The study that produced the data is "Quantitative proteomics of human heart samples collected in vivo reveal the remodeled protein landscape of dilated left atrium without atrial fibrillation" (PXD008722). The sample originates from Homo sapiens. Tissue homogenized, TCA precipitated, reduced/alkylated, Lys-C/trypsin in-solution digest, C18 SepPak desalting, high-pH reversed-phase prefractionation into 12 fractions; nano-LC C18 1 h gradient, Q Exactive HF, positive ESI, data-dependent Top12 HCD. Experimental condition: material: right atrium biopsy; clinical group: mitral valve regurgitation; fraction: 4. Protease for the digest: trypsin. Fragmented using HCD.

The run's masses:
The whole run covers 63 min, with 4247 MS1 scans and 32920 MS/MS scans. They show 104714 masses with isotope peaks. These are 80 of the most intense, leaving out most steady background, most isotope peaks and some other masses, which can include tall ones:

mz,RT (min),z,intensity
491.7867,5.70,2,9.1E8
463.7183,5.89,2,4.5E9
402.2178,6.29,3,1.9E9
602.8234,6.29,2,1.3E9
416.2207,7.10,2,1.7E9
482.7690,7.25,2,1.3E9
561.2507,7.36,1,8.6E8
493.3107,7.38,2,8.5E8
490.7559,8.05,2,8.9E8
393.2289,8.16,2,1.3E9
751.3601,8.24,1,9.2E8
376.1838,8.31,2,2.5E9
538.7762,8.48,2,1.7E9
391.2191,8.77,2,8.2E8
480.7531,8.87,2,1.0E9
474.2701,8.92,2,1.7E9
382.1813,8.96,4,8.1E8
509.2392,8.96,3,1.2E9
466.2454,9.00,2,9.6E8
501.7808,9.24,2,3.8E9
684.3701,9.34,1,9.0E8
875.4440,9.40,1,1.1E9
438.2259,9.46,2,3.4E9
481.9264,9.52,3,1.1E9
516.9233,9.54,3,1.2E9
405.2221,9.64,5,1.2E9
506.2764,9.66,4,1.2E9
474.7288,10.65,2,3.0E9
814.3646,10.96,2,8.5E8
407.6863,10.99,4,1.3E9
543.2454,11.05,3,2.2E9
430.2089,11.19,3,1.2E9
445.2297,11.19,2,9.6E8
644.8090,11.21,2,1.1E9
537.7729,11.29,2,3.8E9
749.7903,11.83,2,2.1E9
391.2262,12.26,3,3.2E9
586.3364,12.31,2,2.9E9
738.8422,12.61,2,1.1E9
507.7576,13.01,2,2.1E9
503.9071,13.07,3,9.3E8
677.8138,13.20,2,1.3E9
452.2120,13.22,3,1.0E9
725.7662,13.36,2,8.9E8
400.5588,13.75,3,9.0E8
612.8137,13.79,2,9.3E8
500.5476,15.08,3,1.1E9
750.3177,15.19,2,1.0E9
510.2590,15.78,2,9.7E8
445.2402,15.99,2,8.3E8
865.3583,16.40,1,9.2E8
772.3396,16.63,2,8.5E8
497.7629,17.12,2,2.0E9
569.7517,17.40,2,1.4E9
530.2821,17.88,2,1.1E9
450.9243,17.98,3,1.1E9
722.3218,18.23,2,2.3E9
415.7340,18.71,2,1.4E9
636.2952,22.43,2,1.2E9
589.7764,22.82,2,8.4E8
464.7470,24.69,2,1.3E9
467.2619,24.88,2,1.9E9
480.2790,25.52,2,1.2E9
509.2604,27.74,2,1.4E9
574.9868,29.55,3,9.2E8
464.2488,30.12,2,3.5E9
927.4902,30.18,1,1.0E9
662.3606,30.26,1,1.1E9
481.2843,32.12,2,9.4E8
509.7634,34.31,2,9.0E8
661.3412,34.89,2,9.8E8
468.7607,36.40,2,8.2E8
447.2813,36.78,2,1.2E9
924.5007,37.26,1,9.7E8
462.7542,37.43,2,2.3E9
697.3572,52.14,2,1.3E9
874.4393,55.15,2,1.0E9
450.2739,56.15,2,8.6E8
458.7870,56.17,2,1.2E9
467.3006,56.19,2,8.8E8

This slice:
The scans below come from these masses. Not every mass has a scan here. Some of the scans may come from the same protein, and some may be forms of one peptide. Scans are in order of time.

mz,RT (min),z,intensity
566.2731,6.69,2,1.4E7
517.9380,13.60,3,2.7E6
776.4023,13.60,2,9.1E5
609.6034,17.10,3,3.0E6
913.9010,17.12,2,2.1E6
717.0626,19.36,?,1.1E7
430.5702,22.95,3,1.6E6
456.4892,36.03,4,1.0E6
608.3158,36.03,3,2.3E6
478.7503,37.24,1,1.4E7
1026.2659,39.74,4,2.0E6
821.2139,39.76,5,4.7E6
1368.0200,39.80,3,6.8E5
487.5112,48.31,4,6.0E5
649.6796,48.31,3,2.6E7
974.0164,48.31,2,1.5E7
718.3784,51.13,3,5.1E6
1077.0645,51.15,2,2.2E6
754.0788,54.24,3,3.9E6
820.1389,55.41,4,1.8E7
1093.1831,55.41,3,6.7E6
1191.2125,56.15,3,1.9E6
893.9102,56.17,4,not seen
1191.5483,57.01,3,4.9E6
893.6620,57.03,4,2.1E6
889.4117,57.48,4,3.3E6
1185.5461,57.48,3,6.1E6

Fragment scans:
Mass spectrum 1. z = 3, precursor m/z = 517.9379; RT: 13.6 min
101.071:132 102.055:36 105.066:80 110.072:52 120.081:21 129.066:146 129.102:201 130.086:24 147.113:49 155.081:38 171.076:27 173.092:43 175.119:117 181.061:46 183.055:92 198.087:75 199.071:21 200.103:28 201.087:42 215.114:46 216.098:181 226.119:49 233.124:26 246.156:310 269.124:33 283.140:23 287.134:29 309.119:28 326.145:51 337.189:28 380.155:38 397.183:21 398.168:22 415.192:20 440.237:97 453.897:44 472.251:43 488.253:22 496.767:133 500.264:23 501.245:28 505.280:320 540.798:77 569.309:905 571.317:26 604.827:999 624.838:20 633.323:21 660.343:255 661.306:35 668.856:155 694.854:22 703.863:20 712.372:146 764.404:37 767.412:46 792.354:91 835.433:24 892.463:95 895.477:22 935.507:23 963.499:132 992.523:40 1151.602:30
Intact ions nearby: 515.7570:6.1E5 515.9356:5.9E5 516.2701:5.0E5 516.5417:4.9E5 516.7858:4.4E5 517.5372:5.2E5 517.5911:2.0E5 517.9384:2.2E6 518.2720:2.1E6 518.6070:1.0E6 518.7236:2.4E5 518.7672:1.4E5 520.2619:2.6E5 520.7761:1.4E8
Matched peaks:
175.119: y1
246.156: y2
472.251: y4
571.317: y5
505.280: y9^2+
540.798: y10^2+
569.309: y11^2+
604.827: y12^2+
668.856: y13^2+
712.372: y14^2+
129.066: b2
216.098: b3
415.192: b5
767.412: y7-NH3
895.477: y8-NH3
992.523: y9-NH3
496.767: y9-NH3^2+
660.343: y13-NH3^2+
703.863: y14-NH3^2+
198.087: b3-H2O
326.145: b4-H2O
397.183: b5-H2O
398.168: b5-NH3
101.071: a2
173.092: internal EA-CO
200.103: internal QA
201.087: internal EA
226.119: internal PQ
269.124: internal ASQ-H2O
283.140: internal PQG
287.134: internal ASQ
102.055: immonium E
Top hit: GASQAGAPQGRVPEAR
Confidence: near certain
From: Gelsolin (GSN, P06396)

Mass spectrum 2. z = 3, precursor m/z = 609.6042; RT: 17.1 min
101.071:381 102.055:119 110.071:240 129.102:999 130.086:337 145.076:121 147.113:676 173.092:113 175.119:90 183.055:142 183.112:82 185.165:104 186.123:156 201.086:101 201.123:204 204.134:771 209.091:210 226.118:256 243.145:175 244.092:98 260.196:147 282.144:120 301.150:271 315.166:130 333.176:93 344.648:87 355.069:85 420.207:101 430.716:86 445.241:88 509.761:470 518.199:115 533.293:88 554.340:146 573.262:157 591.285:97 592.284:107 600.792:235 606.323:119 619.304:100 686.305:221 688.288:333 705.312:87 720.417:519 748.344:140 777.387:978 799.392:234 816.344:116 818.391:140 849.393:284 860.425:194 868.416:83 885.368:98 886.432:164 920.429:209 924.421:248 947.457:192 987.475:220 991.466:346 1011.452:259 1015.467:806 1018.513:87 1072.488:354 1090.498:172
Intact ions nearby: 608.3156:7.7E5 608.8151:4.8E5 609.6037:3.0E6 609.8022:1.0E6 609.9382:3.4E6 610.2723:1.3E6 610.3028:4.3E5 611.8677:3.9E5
Matched peaks:
147.113: y1
260.196: y2
606.323: y4
777.387: y6
924.421: y7
1011.452: y8
243.145: b2
573.262: b5
688.288: b6
344.648: b6^2+
816.344: b7
129.102: y1-H2O
130.086: y1-NH3
860.425: y7-CH4SO
947.457: y8-CH4SO
226.118: b2-NH3
885.368: b8-H2O
518.199: internal GNW[Dioxidation]Q
101.071: immonium Q
102.055: immonium E
Top hit: NKSNEDQSM[Oxidation]GNW[Dioxidation]QIK
Confidence: very likely
From: Prelamin-A/C (LMNA, P02545)

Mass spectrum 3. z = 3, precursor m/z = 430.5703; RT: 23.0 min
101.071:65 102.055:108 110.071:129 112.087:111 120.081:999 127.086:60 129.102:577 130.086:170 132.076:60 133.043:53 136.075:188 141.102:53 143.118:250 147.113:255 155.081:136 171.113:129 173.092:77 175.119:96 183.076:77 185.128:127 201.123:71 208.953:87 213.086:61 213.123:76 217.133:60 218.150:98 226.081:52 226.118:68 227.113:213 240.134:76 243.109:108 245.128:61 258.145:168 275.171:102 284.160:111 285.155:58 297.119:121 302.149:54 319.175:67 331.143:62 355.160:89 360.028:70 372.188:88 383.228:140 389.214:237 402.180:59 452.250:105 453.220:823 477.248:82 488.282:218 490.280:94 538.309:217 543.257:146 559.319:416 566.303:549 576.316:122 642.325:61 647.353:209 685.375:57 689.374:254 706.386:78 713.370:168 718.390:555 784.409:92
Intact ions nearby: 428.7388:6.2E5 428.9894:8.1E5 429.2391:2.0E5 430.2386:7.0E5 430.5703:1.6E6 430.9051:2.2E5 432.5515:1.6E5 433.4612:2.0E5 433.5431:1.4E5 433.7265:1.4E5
Matched peaks:
147.113: y1
275.171: y2
389.214: y3
488.282: y4
559.319: y5
706.386: y6
129.102: y1-H2O
130.086: y1-NH3
258.145: y2-NH3
372.188: y3-NH3
183.076: b2-H2O
297.119: b3-H2O
453.220: b4-H2O
227.113: b4-H2O^2+
566.303: b5-H2O
713.370: b6-H2O
784.409: b7-H2O
102.055: a1
173.092: a2
143.118: internal AV-CO
171.113: internal AV
243.109: internal NQ
285.155: internal AVN
101.071: immonium Q
112.087: immonium R-NH3
120.081: immonium F
Top hit: EANRLFAVNQK
Confidence: near certain
From: Laminin subunit alpha-2 (LAMA2, P24043)

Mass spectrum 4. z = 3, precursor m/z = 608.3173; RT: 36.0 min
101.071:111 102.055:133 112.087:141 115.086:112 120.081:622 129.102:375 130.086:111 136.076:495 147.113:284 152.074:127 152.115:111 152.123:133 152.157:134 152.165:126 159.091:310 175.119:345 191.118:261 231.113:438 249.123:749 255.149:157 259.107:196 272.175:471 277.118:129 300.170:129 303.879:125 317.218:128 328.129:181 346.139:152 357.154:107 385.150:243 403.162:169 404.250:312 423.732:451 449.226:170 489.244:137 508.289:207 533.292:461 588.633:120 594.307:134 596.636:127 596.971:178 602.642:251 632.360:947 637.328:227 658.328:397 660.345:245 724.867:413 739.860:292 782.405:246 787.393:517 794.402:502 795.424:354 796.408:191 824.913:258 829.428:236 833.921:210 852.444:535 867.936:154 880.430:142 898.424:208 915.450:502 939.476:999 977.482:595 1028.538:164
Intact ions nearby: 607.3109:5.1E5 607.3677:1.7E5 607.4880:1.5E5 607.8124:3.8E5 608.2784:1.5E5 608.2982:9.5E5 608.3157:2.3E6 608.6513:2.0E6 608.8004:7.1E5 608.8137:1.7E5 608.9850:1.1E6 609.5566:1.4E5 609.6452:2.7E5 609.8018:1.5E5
Matched peaks:
175.119: y1
508.289: y4
637.328: y5
880.430: y7
977.482: y8
489.244: y8^2+
660.345: y11^2+
724.867: y12^2+
423.732: b7^2+
658.328: b11^2+
739.860: b12^2+
796.408: b13^2+
824.913: b14^2+
794.402: y13-NH3^2+
867.936: y14-NH3^2+
829.428: b7-NH3
787.393: b13-H2O^2+
191.118: a2
602.642: parent-NH3^3+
102.055: immonium E
112.087: immonium R-NH3
120.081: immonium F
136.076: immonium Y
159.091: immonium W
Top hit: AFRESVRPGWEYIGR
Confidence: near certain
From: Protein-cysteine N-palmitoyltransferase HHAT-like protein (HHATL, Q9HCP6)
Probably co-isolated: EFSGYVESGLK [z=2] - y1 147.113, b2 277.118, y3 317.218, y4 404.250, y5 533.292, y6 632.360, y7 795.424, y8 852.444, y9 939.476

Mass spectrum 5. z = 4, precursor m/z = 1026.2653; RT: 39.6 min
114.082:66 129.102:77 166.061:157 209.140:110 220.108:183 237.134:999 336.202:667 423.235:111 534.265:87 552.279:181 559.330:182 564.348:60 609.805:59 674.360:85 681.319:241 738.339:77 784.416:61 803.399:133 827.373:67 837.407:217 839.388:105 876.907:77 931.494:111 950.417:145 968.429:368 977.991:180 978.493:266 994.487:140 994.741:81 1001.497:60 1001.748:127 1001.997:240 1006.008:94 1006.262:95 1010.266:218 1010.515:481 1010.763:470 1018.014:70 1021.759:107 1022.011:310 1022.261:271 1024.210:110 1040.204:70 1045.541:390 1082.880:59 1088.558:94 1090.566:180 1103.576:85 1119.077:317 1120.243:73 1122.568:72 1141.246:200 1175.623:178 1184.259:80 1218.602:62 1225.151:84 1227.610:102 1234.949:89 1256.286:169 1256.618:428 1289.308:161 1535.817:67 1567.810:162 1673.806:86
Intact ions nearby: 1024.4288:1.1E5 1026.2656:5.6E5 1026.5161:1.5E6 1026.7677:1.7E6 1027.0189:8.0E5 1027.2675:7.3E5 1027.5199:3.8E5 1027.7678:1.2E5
Matched peaks:
559.330: y5
674.360: y6
803.399: y7
931.494: y8
1103.576: y10
1218.602: y11
609.805: y11^2+
1673.806: y16
837.407: y16^2+
977.991: y19^2+
1090.566: y21^2+
1119.077: y22^2+
1175.623: y23^2+
1225.151: y24^2+
1567.810: y30^2+
1045.541: y30^3+
1088.558: y31^3+
1141.246: y33^3+
1184.259: y34^3+
1256.286: y36^3+
1289.308: y37^3+
1001.497: y38^4+
237.134: b2
336.202: b3
423.235: b4
552.279: b5
681.319: b6
738.339: b7
839.388: b8
968.429: b9
827.373: b15^2+
876.907: b16^2+
129.102: y1-H2O
1535.817: y30-CH4SO^2+
534.265: b5-H2O
950.417: b9-H2O
209.140: a2
1010.266: parent-CH4SO^4+
1021.759: parent-H2O^4+
1022.011: parent-NH3^4+
978.493: y19^2+ isotope
1001.748: y38^4+ isotope
1001.997: y38^4+ 2nd isotope
1010.515: parent-CH4SO^4+ isotope
1010.763: parent-CH4SO^4+ 2nd isotope
1022.261: parent-NH3^4+ isotope
1256.618: y36^3+ isotope
Top hit: VHVSEEGTEPEAM[Oxidation]LQVLGPKPALPAGTEDTAKEDAANRK
Confidence: near certain
From: Gelsolin (GSN, P06396)

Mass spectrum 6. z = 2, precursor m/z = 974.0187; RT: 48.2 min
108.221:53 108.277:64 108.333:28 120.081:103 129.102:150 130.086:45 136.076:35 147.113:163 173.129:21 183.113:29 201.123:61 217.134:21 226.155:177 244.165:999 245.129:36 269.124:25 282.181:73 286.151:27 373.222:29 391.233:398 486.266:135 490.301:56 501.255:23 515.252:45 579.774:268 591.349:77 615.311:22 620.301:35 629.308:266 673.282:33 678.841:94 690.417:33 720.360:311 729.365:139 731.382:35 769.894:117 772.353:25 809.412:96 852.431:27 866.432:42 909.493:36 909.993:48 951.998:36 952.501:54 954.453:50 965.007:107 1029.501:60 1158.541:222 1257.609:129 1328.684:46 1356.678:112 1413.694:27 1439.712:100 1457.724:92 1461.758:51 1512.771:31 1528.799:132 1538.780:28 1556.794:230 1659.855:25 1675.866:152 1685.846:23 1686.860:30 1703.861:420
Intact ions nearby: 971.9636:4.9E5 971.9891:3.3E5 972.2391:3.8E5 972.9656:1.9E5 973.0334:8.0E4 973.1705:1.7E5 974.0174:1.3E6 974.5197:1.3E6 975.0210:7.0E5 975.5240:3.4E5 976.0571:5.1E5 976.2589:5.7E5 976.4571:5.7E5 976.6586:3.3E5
Matched peaks:
147.113: y1
244.165: y2
391.233: y3
490.301: y4
591.349: y5
690.417: y6
1461.758: y13
731.382: y13^2+
909.493: y16^2+
286.151: b2
486.266: b4
809.412: b7
866.432: b8
1029.501: b9
515.252: b9^2+
1158.541: b10
579.774: b10^2+
1257.609: b11
629.308: b11^2+
1356.678: b12
678.841: b12^2+
1457.724: b13
729.365: b13^2+
1556.794: b14
1703.861: b15
852.431: b15^2+
129.102: y1-H2O
130.086: y1-NH3
226.155: y2-H2O
373.222: y3-H2O
269.124: b2-NH3
620.301: b11-H2O^2+
1439.712: b13-H2O
720.360: b13-H2O^2+
1538.780: b14-H2O
769.894: b14-H2O^2+
1685.846: b15-H2O
1328.684: a12
1528.799: a14
1675.866: a15
965.007: parent-H2O^2+
173.129: internal VT-CO
183.113: internal VT-H2O
201.123: internal VT
217.134: internal FP-CO
245.129: internal FP
673.282: internal PPEGYE
120.081: immonium F
136.076: immonium Y
909.993: y16^2+ isotope
1686.860: b15-H2O isotope
Top hit: ERVTPPEGYEVVTVFPK
Confidence: near certain
From: PDZ and LIM domain protein 1 (PDLIM1, O00151)

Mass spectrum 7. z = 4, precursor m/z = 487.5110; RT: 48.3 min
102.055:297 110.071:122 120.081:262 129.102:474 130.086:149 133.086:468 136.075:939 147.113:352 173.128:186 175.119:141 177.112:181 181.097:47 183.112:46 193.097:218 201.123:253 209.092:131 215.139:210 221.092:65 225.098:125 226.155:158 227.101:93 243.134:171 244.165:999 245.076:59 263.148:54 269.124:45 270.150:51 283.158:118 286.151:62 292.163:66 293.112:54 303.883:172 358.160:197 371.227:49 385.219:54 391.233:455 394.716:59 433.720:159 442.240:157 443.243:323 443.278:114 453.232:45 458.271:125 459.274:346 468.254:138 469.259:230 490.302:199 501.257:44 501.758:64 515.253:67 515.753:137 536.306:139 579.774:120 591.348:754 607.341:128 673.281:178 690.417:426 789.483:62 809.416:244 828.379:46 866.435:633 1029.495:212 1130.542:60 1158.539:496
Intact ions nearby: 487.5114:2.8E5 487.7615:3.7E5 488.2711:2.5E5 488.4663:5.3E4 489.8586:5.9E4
Same neutral mass as scan 6, in a different charge state and at about the same time. Shared peaks include that scan's b10, b10^2+, y1, y2, y3, y4, y5 and y6.
Matched peaks:
147.113: y1
244.165: y2
391.233: y3
490.302: y4
591.348: y5
690.417: y6
789.483: y7
286.151: b2
385.219: b3
292.163: b5^2+
809.416: b7
866.435: b8
433.720: b8^2+
1029.495: b9
515.253: b9^2+
1158.539: b10
579.774: b10^2+
129.102: y1-H2O
130.086: y1-NH3
226.155: y2-H2O
269.124: b2-NH3
468.254: b4-H2O
283.158: b5-H2O^2+
102.055: a1
1130.542: a10
173.128: internal VT-CO
183.112: internal VT-H2O
193.097: internal GY-CO
201.123: internal VT
209.092: internal PE-H2O
221.092: internal GY
227.101: internal PE
293.112: internal YE
673.281: internal PPEGYE
120.081: immonium F
136.075: immonium Y
Top hit: ERVTPPEGYEVVTVFPK
Confidence: near certain
From: PDZ and LIM domain protein 1 (PDLIM1, O00151)

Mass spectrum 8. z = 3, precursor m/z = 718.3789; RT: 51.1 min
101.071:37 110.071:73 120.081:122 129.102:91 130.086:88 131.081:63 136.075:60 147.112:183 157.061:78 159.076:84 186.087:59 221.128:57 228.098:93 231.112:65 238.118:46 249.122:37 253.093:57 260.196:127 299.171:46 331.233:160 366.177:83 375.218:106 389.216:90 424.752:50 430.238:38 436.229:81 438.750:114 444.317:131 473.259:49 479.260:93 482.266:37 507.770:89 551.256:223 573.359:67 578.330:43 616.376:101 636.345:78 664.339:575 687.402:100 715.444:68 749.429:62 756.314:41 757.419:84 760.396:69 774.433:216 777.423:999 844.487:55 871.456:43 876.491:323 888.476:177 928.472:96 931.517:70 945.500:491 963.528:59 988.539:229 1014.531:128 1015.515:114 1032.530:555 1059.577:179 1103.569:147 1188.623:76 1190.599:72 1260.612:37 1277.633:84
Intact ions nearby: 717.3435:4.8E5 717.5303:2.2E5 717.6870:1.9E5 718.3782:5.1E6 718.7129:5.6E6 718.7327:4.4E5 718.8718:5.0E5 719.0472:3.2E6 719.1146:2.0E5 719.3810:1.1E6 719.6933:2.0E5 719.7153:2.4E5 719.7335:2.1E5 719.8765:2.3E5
Matched peaks:
147.112: y1
260.196: y2
331.233: y3
444.317: y4
573.359: y5
687.402: y6
774.433: y7
888.476: y8
945.500: y9
1032.530: y10
1103.569: y11
1190.599: y12
1277.633: y13
186.087: b2
299.171: b3
436.229: b4
551.256: b5
664.339: b6
777.423: b7
389.216: b7^2+
876.491: b8
438.750: b8^2+
963.528: b9
482.266: b9^2+
129.102: y1-H2O
130.086: y1-NH3
871.456: y8-NH3
928.472: y9-NH3
1260.612: y13-NH3
760.396: b7-NH3
430.238: b8-NH3^2+
636.345: a6
749.429: a7
131.081: internal SA-CO
159.076: internal SA
253.093: internal HD
366.177: internal IHD
479.260: internal IHDI
110.071: immonium H
Top hit: NAIHDILVSSASGNSNELALK
Confidence: near certain
From: cAMP-dependent protein kinase inhibitor alpha (PKIA, P61925)

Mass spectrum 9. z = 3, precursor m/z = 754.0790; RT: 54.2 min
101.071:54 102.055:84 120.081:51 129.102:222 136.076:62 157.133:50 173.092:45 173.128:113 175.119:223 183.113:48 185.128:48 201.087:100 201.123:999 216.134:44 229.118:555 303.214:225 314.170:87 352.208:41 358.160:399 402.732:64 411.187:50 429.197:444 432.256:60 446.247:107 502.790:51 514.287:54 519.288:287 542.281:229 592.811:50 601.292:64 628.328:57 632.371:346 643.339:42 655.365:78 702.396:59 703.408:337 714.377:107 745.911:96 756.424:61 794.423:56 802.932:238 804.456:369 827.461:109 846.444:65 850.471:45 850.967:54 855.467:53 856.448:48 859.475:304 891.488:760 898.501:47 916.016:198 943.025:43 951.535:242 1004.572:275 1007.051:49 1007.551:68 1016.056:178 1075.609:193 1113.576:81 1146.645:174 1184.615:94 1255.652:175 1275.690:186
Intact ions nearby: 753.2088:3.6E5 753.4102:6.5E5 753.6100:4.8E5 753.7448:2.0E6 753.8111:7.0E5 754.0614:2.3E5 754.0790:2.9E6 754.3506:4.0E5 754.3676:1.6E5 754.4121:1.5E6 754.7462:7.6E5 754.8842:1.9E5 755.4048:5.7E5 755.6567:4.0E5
Matched peaks:
175.119: y1
303.214: y2
432.256: y3
519.288: y4
632.371: y5
703.408: y6
352.208: y6^2+
804.456: y7
402.732: y7^2+
891.488: y8
446.247: y8^2+
1004.572: y9
502.790: y9^2+
1075.609: y10
1146.645: y11
1275.690: y12
702.396: y13^2+
745.911: y14^2+
802.932: y15^2+
859.475: y16^2+
916.016: y17^2+
951.535: y18^2+
1016.056: y19^2+
229.118: b2
358.160: b3
429.197: b4
542.281: b5
655.365: b6
856.448: b8
1113.576: b10
1184.615: b11
592.811: b11^2+
1255.652: b12
628.328: b12^2+
794.423: y15-NH3^2+
850.471: y16-H2O^2+
850.967: y16-NH3^2+
943.025: y18-NH3^2+
1007.051: y19-H2O^2+
1007.551: y19-NH3^2+
411.187: b4-H2O
201.123: a2
514.287: a5
157.133: internal AL-CO
173.092: internal TA
185.128: internal AL
201.087: internal EA
216.134: internal SK
314.170: internal LEA
102.055: immonium E
Top hit: DLEALLNSKEAALSTALSEKR isolated at M+1
Confidence: near certain
From: Prelamin-A/C (LMNA, P02545)

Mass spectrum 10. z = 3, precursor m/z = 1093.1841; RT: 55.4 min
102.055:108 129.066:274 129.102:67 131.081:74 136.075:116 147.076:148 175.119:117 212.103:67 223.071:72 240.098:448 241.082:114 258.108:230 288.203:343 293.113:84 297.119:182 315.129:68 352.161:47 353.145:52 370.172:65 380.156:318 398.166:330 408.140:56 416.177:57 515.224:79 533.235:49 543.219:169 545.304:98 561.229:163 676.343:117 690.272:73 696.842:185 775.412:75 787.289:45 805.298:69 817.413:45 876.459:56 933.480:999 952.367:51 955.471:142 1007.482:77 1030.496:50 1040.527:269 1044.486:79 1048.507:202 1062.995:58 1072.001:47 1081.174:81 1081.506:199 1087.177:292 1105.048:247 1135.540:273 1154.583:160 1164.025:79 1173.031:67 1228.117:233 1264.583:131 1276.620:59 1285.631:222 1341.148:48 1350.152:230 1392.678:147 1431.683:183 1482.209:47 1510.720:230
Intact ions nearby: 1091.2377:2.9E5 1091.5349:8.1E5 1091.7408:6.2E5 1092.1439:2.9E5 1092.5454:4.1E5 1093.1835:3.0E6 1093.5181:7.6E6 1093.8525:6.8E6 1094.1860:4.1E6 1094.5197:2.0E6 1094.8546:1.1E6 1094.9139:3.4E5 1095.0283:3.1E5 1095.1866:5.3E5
Matched peaks:
175.119: y1
288.203: y2
545.304: y5
676.343: y6
775.412: y7
876.459: y8
933.480: y9
1048.507: y10
1135.540: y11
1264.583: y12
1392.678: y13
696.842: y13^2+
955.471: y17^2+
1040.527: y19^2+
1105.048: y20^2+
1154.583: y21^2+
1228.117: y22^2+
1285.631: y23^2+
1350.152: y24^2+
1431.683: y25^2+
1482.209: y26^2+
1510.720: y27^2+
258.108: b2
315.129: b3
416.177: b4
1007.482: b17^2+
1072.001: b18^2+
1173.031: b20^2+
1030.496: y10-H2O
1276.620: y23-H2O^2+
1341.148: y24-H2O^2+
240.098: b2-H2O
241.082: b2-NH3
297.119: b3-H2O
398.166: b4-H2O
561.229: b5-H2O
690.272: b6-H2O
805.298: b7-H2O
952.367: b8-H2O
1062.995: b18-H2O^2+
1164.025: b20-H2O^2+
102.055: a1
1087.177: parent-H2O^3+
129.066: internal GA
293.113: internal YE
408.140: internal YED
136.075: immonium Y
Top hit: EQGTYEDFVEGLRVFDKESN[Deamidated]GTVMGAELR
Confidence: near certain
From: Myosin light chain 4 (MYL4, P12829)

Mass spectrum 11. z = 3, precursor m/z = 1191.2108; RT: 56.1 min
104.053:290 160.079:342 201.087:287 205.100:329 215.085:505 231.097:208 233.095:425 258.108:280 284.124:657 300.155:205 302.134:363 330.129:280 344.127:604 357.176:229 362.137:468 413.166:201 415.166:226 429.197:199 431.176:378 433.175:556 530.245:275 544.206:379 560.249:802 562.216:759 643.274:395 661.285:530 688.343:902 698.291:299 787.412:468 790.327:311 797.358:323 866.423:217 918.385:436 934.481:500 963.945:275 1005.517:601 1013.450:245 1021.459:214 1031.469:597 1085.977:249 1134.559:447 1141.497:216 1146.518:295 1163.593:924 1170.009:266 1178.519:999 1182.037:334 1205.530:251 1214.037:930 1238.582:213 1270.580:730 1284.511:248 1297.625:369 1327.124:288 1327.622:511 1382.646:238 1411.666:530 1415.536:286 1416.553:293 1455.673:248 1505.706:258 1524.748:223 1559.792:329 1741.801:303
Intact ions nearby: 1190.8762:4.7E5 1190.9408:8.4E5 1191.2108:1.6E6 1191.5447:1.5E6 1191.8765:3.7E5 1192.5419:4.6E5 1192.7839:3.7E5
Matched peaks:
560.249: y5
688.343: y6
787.412: y7
934.481: y8
1005.517: y9
1134.559: y10
1297.625: y11
1411.666: y12
1524.748: y13
1741.801: y15
963.945: y17^2+
1021.459: y18^2+
1085.977: y19^2+
1178.519: y21^2+
1214.037: y22^2+
1270.580: y23^2+
1327.124: y24^2+
1455.673: y26^2+
233.095: b2
362.137: b3
433.175: b4
562.216: b5
661.285: b6
790.327: b7
918.385: b8
1031.469: b9
1141.497: y20-NH3^2+
1146.518: y21-CH4SO^2+
1170.009: y21-NH3^2+
1182.037: y22-CH4SO^2+
1205.530: y22-NH3^2+
1238.582: y23-CH4SO^2+
215.085: b2-H2O
344.127: b3-H2O
415.166: b4-H2O
544.206: b5-H2O
643.274: b6-H2O
1013.450: b9-H2O
205.100: a2
201.087: internal EA
231.097: internal TE
258.108: internal EQ
284.124: internal TEA-H2O
300.155: internal AEV
302.134: internal TEA
330.129: internal EAE
357.176: internal VEQ
429.197: internal EAEV
431.176: internal TEAE
104.053: immonium M
1327.622: y24^2+ isotope
Top hit: MTEAEVEQLLAGQEDANGC[Carbamidomethyl]INYEAFVKHIM[Oxidation]SG isolated at M+1
Confidence: very likely
From: Myosin light chain 4 (MYL4, P12829)

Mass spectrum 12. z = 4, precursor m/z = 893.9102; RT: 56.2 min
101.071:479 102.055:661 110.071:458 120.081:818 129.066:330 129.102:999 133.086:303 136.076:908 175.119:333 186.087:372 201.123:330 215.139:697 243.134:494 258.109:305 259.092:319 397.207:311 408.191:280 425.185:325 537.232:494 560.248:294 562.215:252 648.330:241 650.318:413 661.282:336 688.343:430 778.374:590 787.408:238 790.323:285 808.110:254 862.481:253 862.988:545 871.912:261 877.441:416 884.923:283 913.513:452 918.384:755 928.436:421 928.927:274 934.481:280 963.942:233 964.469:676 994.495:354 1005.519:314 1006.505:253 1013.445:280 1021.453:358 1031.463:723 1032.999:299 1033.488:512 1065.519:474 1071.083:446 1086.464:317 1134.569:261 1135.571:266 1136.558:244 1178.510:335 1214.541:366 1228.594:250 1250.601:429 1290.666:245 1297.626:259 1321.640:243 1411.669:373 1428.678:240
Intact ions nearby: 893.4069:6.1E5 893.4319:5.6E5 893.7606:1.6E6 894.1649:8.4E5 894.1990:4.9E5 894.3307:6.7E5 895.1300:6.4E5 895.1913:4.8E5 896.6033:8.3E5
Matched peaks:
560.248: y5
688.343: y6
787.408: y7
934.481: y8
1005.519: y9
1134.569: y10
1297.626: y11
1411.669: y12
928.436: y16^2+
963.942: y17^2+
1021.453: y18^2+
1178.510: y21^2+
562.215: b5
661.282: b6
790.323: b7
918.384: b8
1031.463: b9
1013.445: b9-H2O
101.071: immonium Q
102.055: immonium E
110.071: immonium H
120.081: immonium F
136.076: immonium Y
1135.571: y10 isotope
Top hit: MTEAEVEQLLAGQEDANGC[Carbamidomethyl]INYEAFVKHIM[Oxidation]SG isolated at M+2
Confidence: very likely
From: Myosin light chain 4 (MYL4, P12829)

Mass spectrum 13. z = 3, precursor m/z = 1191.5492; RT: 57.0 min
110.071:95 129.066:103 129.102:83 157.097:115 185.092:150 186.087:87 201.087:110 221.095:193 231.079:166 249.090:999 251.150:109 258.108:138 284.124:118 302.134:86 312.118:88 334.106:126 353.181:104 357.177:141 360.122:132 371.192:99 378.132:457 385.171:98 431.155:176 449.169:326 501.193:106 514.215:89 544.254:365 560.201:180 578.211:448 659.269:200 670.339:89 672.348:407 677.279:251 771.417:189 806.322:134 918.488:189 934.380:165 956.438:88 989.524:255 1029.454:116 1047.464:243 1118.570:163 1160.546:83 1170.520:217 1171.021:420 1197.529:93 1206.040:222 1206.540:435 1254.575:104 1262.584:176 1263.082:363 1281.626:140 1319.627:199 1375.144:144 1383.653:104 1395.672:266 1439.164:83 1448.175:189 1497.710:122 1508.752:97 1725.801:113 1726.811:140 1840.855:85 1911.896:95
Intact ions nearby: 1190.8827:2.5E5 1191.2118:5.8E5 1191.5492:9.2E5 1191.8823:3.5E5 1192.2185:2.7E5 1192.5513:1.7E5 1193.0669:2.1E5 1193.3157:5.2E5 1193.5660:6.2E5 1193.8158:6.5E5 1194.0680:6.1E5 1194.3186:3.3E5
Matched peaks:
544.254: y5
672.348: y6
771.417: y7
918.488: y8
989.524: y9
1118.570: y10
1281.626: y11
1395.672: y12
1508.752: y13
1725.801: y15
1840.855: y16
956.438: y17^2+
1171.021: y21^2+
1206.540: y22^2+
1263.082: y23^2+
1319.627: y24^2+
1383.653: y25^2+
1448.175: y26^2+
1497.710: y27^2+
249.090: b2
378.132: b3
449.169: b4
578.211: b5
677.279: b6
806.322: b7
934.380: b8
1047.464: b9
1160.546: b10
1197.529: y22-H2O^2+
1254.575: y23-NH3^2+
1375.144: y25-NH3^2+
1439.164: y26-H2O^2+
185.092: b2-CH4SO
231.079: b2-H2O
360.122: b3-H2O
385.171: b4-CH4SO
431.155: b4-H2O
514.215: b5-CH4SO
560.201: b5-H2O
659.269: b6-H2O
1029.454: b9-H2O
221.095: a2
129.066: internal AG
186.087: internal GQ
201.087: internal EA
251.150: internal HI
258.108: internal EQ
284.124: internal TEA-H2O
302.134: internal TEA
353.181: internal EQL-H2O
357.177: internal VEQ
371.192: internal EQL
110.071: immonium H
1726.811: y15 isotope
Top hit: M[Oxidation]TEAEVEQLLAGQEDAN[Deamidated]GC[Carbamidomethyl]INYEAFVKHIMSG isolated at M+1
Confidence: very likely
From: Myosin light chain 4 (MYL4, P12829)

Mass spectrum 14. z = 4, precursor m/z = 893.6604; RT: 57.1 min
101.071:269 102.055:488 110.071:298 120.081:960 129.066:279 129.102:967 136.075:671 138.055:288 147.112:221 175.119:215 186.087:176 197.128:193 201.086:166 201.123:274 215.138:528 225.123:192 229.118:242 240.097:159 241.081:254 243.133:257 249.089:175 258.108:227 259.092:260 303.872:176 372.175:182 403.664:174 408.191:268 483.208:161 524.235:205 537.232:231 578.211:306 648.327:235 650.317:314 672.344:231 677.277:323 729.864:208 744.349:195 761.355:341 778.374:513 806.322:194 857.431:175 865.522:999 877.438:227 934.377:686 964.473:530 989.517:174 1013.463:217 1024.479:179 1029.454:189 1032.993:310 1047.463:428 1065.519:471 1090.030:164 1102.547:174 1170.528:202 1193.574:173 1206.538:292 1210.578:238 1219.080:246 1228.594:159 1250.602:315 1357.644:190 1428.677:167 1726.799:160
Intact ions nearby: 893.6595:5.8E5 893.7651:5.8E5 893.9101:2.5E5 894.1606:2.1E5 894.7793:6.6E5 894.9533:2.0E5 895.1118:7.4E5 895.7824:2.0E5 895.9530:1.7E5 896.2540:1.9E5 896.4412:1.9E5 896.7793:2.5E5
Matched peaks:
672.344: y6
989.517: y9
1013.463: y18^2+
1170.528: y21^2+
249.089: b2
578.211: b5
677.277: b6
806.322: b7
934.377: b8
1047.463: b9
1029.454: b9-H2O
101.071: immonium Q
102.055: immonium E
110.071: immonium H
120.081: immonium F
136.075: immonium Y
Top hit: M[Oxidation]TEAEVEQLLAGQEDANGC[Carbamidomethyl]INYEAFVKHIMSG isolated at M+1
Confidence: very likely
From: Myosin light chain 4 (MYL4, P12829)

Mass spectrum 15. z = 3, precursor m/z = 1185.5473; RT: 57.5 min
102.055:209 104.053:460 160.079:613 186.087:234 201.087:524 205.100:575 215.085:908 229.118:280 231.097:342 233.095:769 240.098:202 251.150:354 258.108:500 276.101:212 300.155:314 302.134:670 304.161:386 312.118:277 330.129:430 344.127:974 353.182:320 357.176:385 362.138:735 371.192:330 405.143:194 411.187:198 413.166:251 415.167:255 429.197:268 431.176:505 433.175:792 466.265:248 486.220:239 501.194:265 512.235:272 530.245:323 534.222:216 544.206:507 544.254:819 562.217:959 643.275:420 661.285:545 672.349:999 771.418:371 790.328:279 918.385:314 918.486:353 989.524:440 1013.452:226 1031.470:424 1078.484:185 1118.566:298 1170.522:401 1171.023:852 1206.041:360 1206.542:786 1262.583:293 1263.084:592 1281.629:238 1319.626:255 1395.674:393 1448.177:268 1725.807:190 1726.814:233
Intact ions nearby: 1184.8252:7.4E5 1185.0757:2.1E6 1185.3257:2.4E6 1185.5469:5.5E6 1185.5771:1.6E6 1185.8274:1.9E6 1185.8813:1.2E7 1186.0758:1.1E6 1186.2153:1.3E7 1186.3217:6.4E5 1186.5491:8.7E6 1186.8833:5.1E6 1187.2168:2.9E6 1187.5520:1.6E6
Matched peaks:
544.254: y5
672.349: y6
771.418: y7
918.486: y8
989.524: y9
1118.566: y10
1281.629: y11
1395.674: y12
1725.807: y15
1013.452: y18^2+
1170.522: y21^2+
1206.041: y22^2+
1262.583: y23^2+
233.095: b2
362.138: b3
433.175: b4
562.217: b5
661.285: b6
790.328: b7
918.385: b8
1031.470: b9
276.101: y3-H2O
215.085: b2-H2O
344.127: b3-H2O
415.167: b4-H2O
544.206: b5-H2O
643.275: b6-H2O
205.100: a2
534.222: a5
186.087: internal GQ
201.087: internal EA
229.118: internal EV
231.097: internal TE
240.098: internal EQ-H2O
251.150: internal HI
258.108: internal EQ
300.155: internal AEV
302.134: internal TEA
312.118: internal EAE-H2O
330.129: internal EAE
353.182: internal EQL-H2O
357.176: internal VEQ
371.192: internal EQL
429.197: internal EAEV
431.176: internal TEAE
486.220: internal EVEQ
102.055: immonium E
104.053: immonium M
1171.023: y21^2+ isotope
1206.542: y22^2+ isotope
1263.084: y23^2+ isotope
1726.814: y15 isotope
Top hit: MTEAEVEQLLAGQEDANGC[Carbamidomethyl]INYEAFVKHIMSG
Confidence: near certain
From: Myosin light chain 4 (MYL4, P12829)

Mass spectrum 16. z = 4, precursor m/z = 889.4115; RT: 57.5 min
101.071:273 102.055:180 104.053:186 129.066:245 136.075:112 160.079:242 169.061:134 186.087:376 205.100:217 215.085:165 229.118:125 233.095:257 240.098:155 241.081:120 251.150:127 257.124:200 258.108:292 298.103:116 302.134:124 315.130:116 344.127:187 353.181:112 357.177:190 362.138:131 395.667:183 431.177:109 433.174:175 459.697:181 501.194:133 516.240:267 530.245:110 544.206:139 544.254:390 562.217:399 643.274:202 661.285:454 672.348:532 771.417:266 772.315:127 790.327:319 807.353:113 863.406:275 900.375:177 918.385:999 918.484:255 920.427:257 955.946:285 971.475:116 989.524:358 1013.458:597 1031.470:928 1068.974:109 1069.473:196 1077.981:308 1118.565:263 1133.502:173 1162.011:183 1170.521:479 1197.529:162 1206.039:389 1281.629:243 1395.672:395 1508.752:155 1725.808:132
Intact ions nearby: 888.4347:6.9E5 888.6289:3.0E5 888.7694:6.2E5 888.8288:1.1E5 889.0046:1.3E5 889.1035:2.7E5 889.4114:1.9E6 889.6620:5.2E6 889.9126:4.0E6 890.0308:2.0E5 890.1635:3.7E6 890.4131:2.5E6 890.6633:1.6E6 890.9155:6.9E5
The same neutral mass as scan 15, at another charge and at about the same time. Shared peaks include that scan's y9, y10, y11, y12, y15, y18^2+, y21^2+ and y22^2+.
Matched peaks:
544.254: y5
672.348: y6
771.417: y7
918.484: y8
989.524: y9
1118.565: y10
1281.629: y11
1395.672: y12
1508.752: y13
1725.808: y15
863.406: y15^2+
920.427: y16^2+
955.946: y17^2+
1013.458: y18^2+
1077.981: y19^2+
1170.521: y21^2+
1206.039: y22^2+
233.095: b2
362.138: b3
433.174: b4
562.217: b5
661.285: b6
790.327: b7
918.385: b8
1031.470: b9
1068.974: y19-H2O^2+
1069.473: y19-NH3^2+
1133.502: y20-NH3^2+
1162.011: y21-NH3^2+
1197.529: y22-NH3^2+
215.085: b2-H2O
344.127: b3-H2O
544.206: b5-H2O
643.274: b6-H2O
772.315: b7-H2O
900.375: b8-H2O
205.100: a2
129.066: internal AG
186.087: internal GQ
229.118: internal EV
240.098: internal EQ-H2O
251.150: internal HI
257.124: internal AGQ
258.108: internal EQ
302.134: internal TEA
315.130: internal GQE
357.177: internal VEQ
431.177: internal TEAE
101.071: immonium Q
102.055: immonium E
104.053: immonium M
136.075: immonium Y
Top hit: MTEAEVEQLLAGQEDANGC[Carbamidomethyl]INYEAFVKHIMSG
Confidence: near certain
From: Myosin light chain 4 (MYL4, P12829)

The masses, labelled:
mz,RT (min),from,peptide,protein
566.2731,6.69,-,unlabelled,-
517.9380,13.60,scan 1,GASQAGAPQGRVPEAR,GSN
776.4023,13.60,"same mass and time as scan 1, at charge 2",GASQAGAPQGRVPEAR,GSN
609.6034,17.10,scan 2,NKSNEDQSM[Oxidation]GNW[Dioxidation]QIK,LMNA
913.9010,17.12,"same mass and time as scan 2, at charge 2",NKSNEDQSM[Oxidation]GNW[Dioxidation]QIK,LMNA
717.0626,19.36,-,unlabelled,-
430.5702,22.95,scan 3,EANRLFAVNQK,LAMA2
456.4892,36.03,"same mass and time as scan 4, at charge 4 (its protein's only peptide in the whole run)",AFRESVRPGWEYIGR,HHATL (rests on one peptide)
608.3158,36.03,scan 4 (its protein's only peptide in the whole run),AFRESVRPGWEYIGR,HHATL (rests on one peptide)
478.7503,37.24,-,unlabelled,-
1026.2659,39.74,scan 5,VHVSEEGTEPEAM[Oxidation]LQVLGPKPALPAGTEDTAKEDAANRK,GSN
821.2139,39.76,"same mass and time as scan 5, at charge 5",VHVSEEGTEPEAM[Oxidation]LQVLGPKPALPAGTEDTAKEDAANRK,GSN
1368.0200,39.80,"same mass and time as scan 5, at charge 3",VHVSEEGTEPEAM[Oxidation]LQVLGPKPALPAGTEDTAKEDAANRK,GSN
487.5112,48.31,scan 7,ERVTPPEGYEVVTVFPK,PDLIM1
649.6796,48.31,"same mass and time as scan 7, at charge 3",ERVTPPEGYEVVTVFPK,PDLIM1
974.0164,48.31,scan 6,ERVTPPEGYEVVTVFPK,PDLIM1
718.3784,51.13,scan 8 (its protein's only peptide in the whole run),NAIHDILVSSASGNSNELALK,PKIA (rests on one peptide)
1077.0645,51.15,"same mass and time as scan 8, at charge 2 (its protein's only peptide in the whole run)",NAIHDILVSSASGNSNELALK,PKIA (rests on one peptide)
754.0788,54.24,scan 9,DLEALLNSKEAALSTALSEKR isolated at M+1,LMNA
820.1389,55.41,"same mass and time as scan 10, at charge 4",EQGTYEDFVEGLRVFDKESN[Deamidated]GTVMGAELR,MYL4
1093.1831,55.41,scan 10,EQGTYEDFVEGLRVFDKESN[Deamidated]GTVMGAELR,MYL4
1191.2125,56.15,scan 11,MTEAEVEQLLAGQEDANGC[Carbamidomethyl]INYEAFVKHIM[Oxidation]SG isolated at M+1,MYL4
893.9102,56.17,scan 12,MTEAEVEQLLAGQEDANGC[Carbamidomethyl]INYEAFVKHIM[Oxidation]SG isolated at M+2,MYL4
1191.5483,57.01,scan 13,M[Oxidation]TEAEVEQLLAGQEDAN[Deamidated]GC[Carbamidomethyl]INYEAFVKHIMSG isolated at M+1,MYL4
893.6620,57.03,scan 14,M[Oxidation]TEAEVEQLLAGQEDANGC[Carbamidomethyl]INYEAFVKHIMSG isolated at M+1,MYL4
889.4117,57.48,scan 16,MTEAEVEQLLAGQEDANGC[Carbamidomethyl]INYEAFVKHIMSG,MYL4
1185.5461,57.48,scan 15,MTEAEVEQLLAGQEDANGC[Carbamidomethyl]INYEAFVKHIMSG,MYL4

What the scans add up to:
- Scans 1 and 5: 2 peptides of Gelsolin (GSN, P06396). These scans cover residues 33-48 and 258-296 of its 782 residues.
- Scans 2 and 9: 2 peptides of Prelamin-A/C (LMNA, P02545). These scans cover residues 136-156 and 456-470 of its 664 residues.
- Scans 10, 11, 12, 13, 14, 15 and 16: 2 peptides of Myosin light chain 4 (MYL4, P12829). These scans cover residues 128-156 and 166-197 of its 197 residues.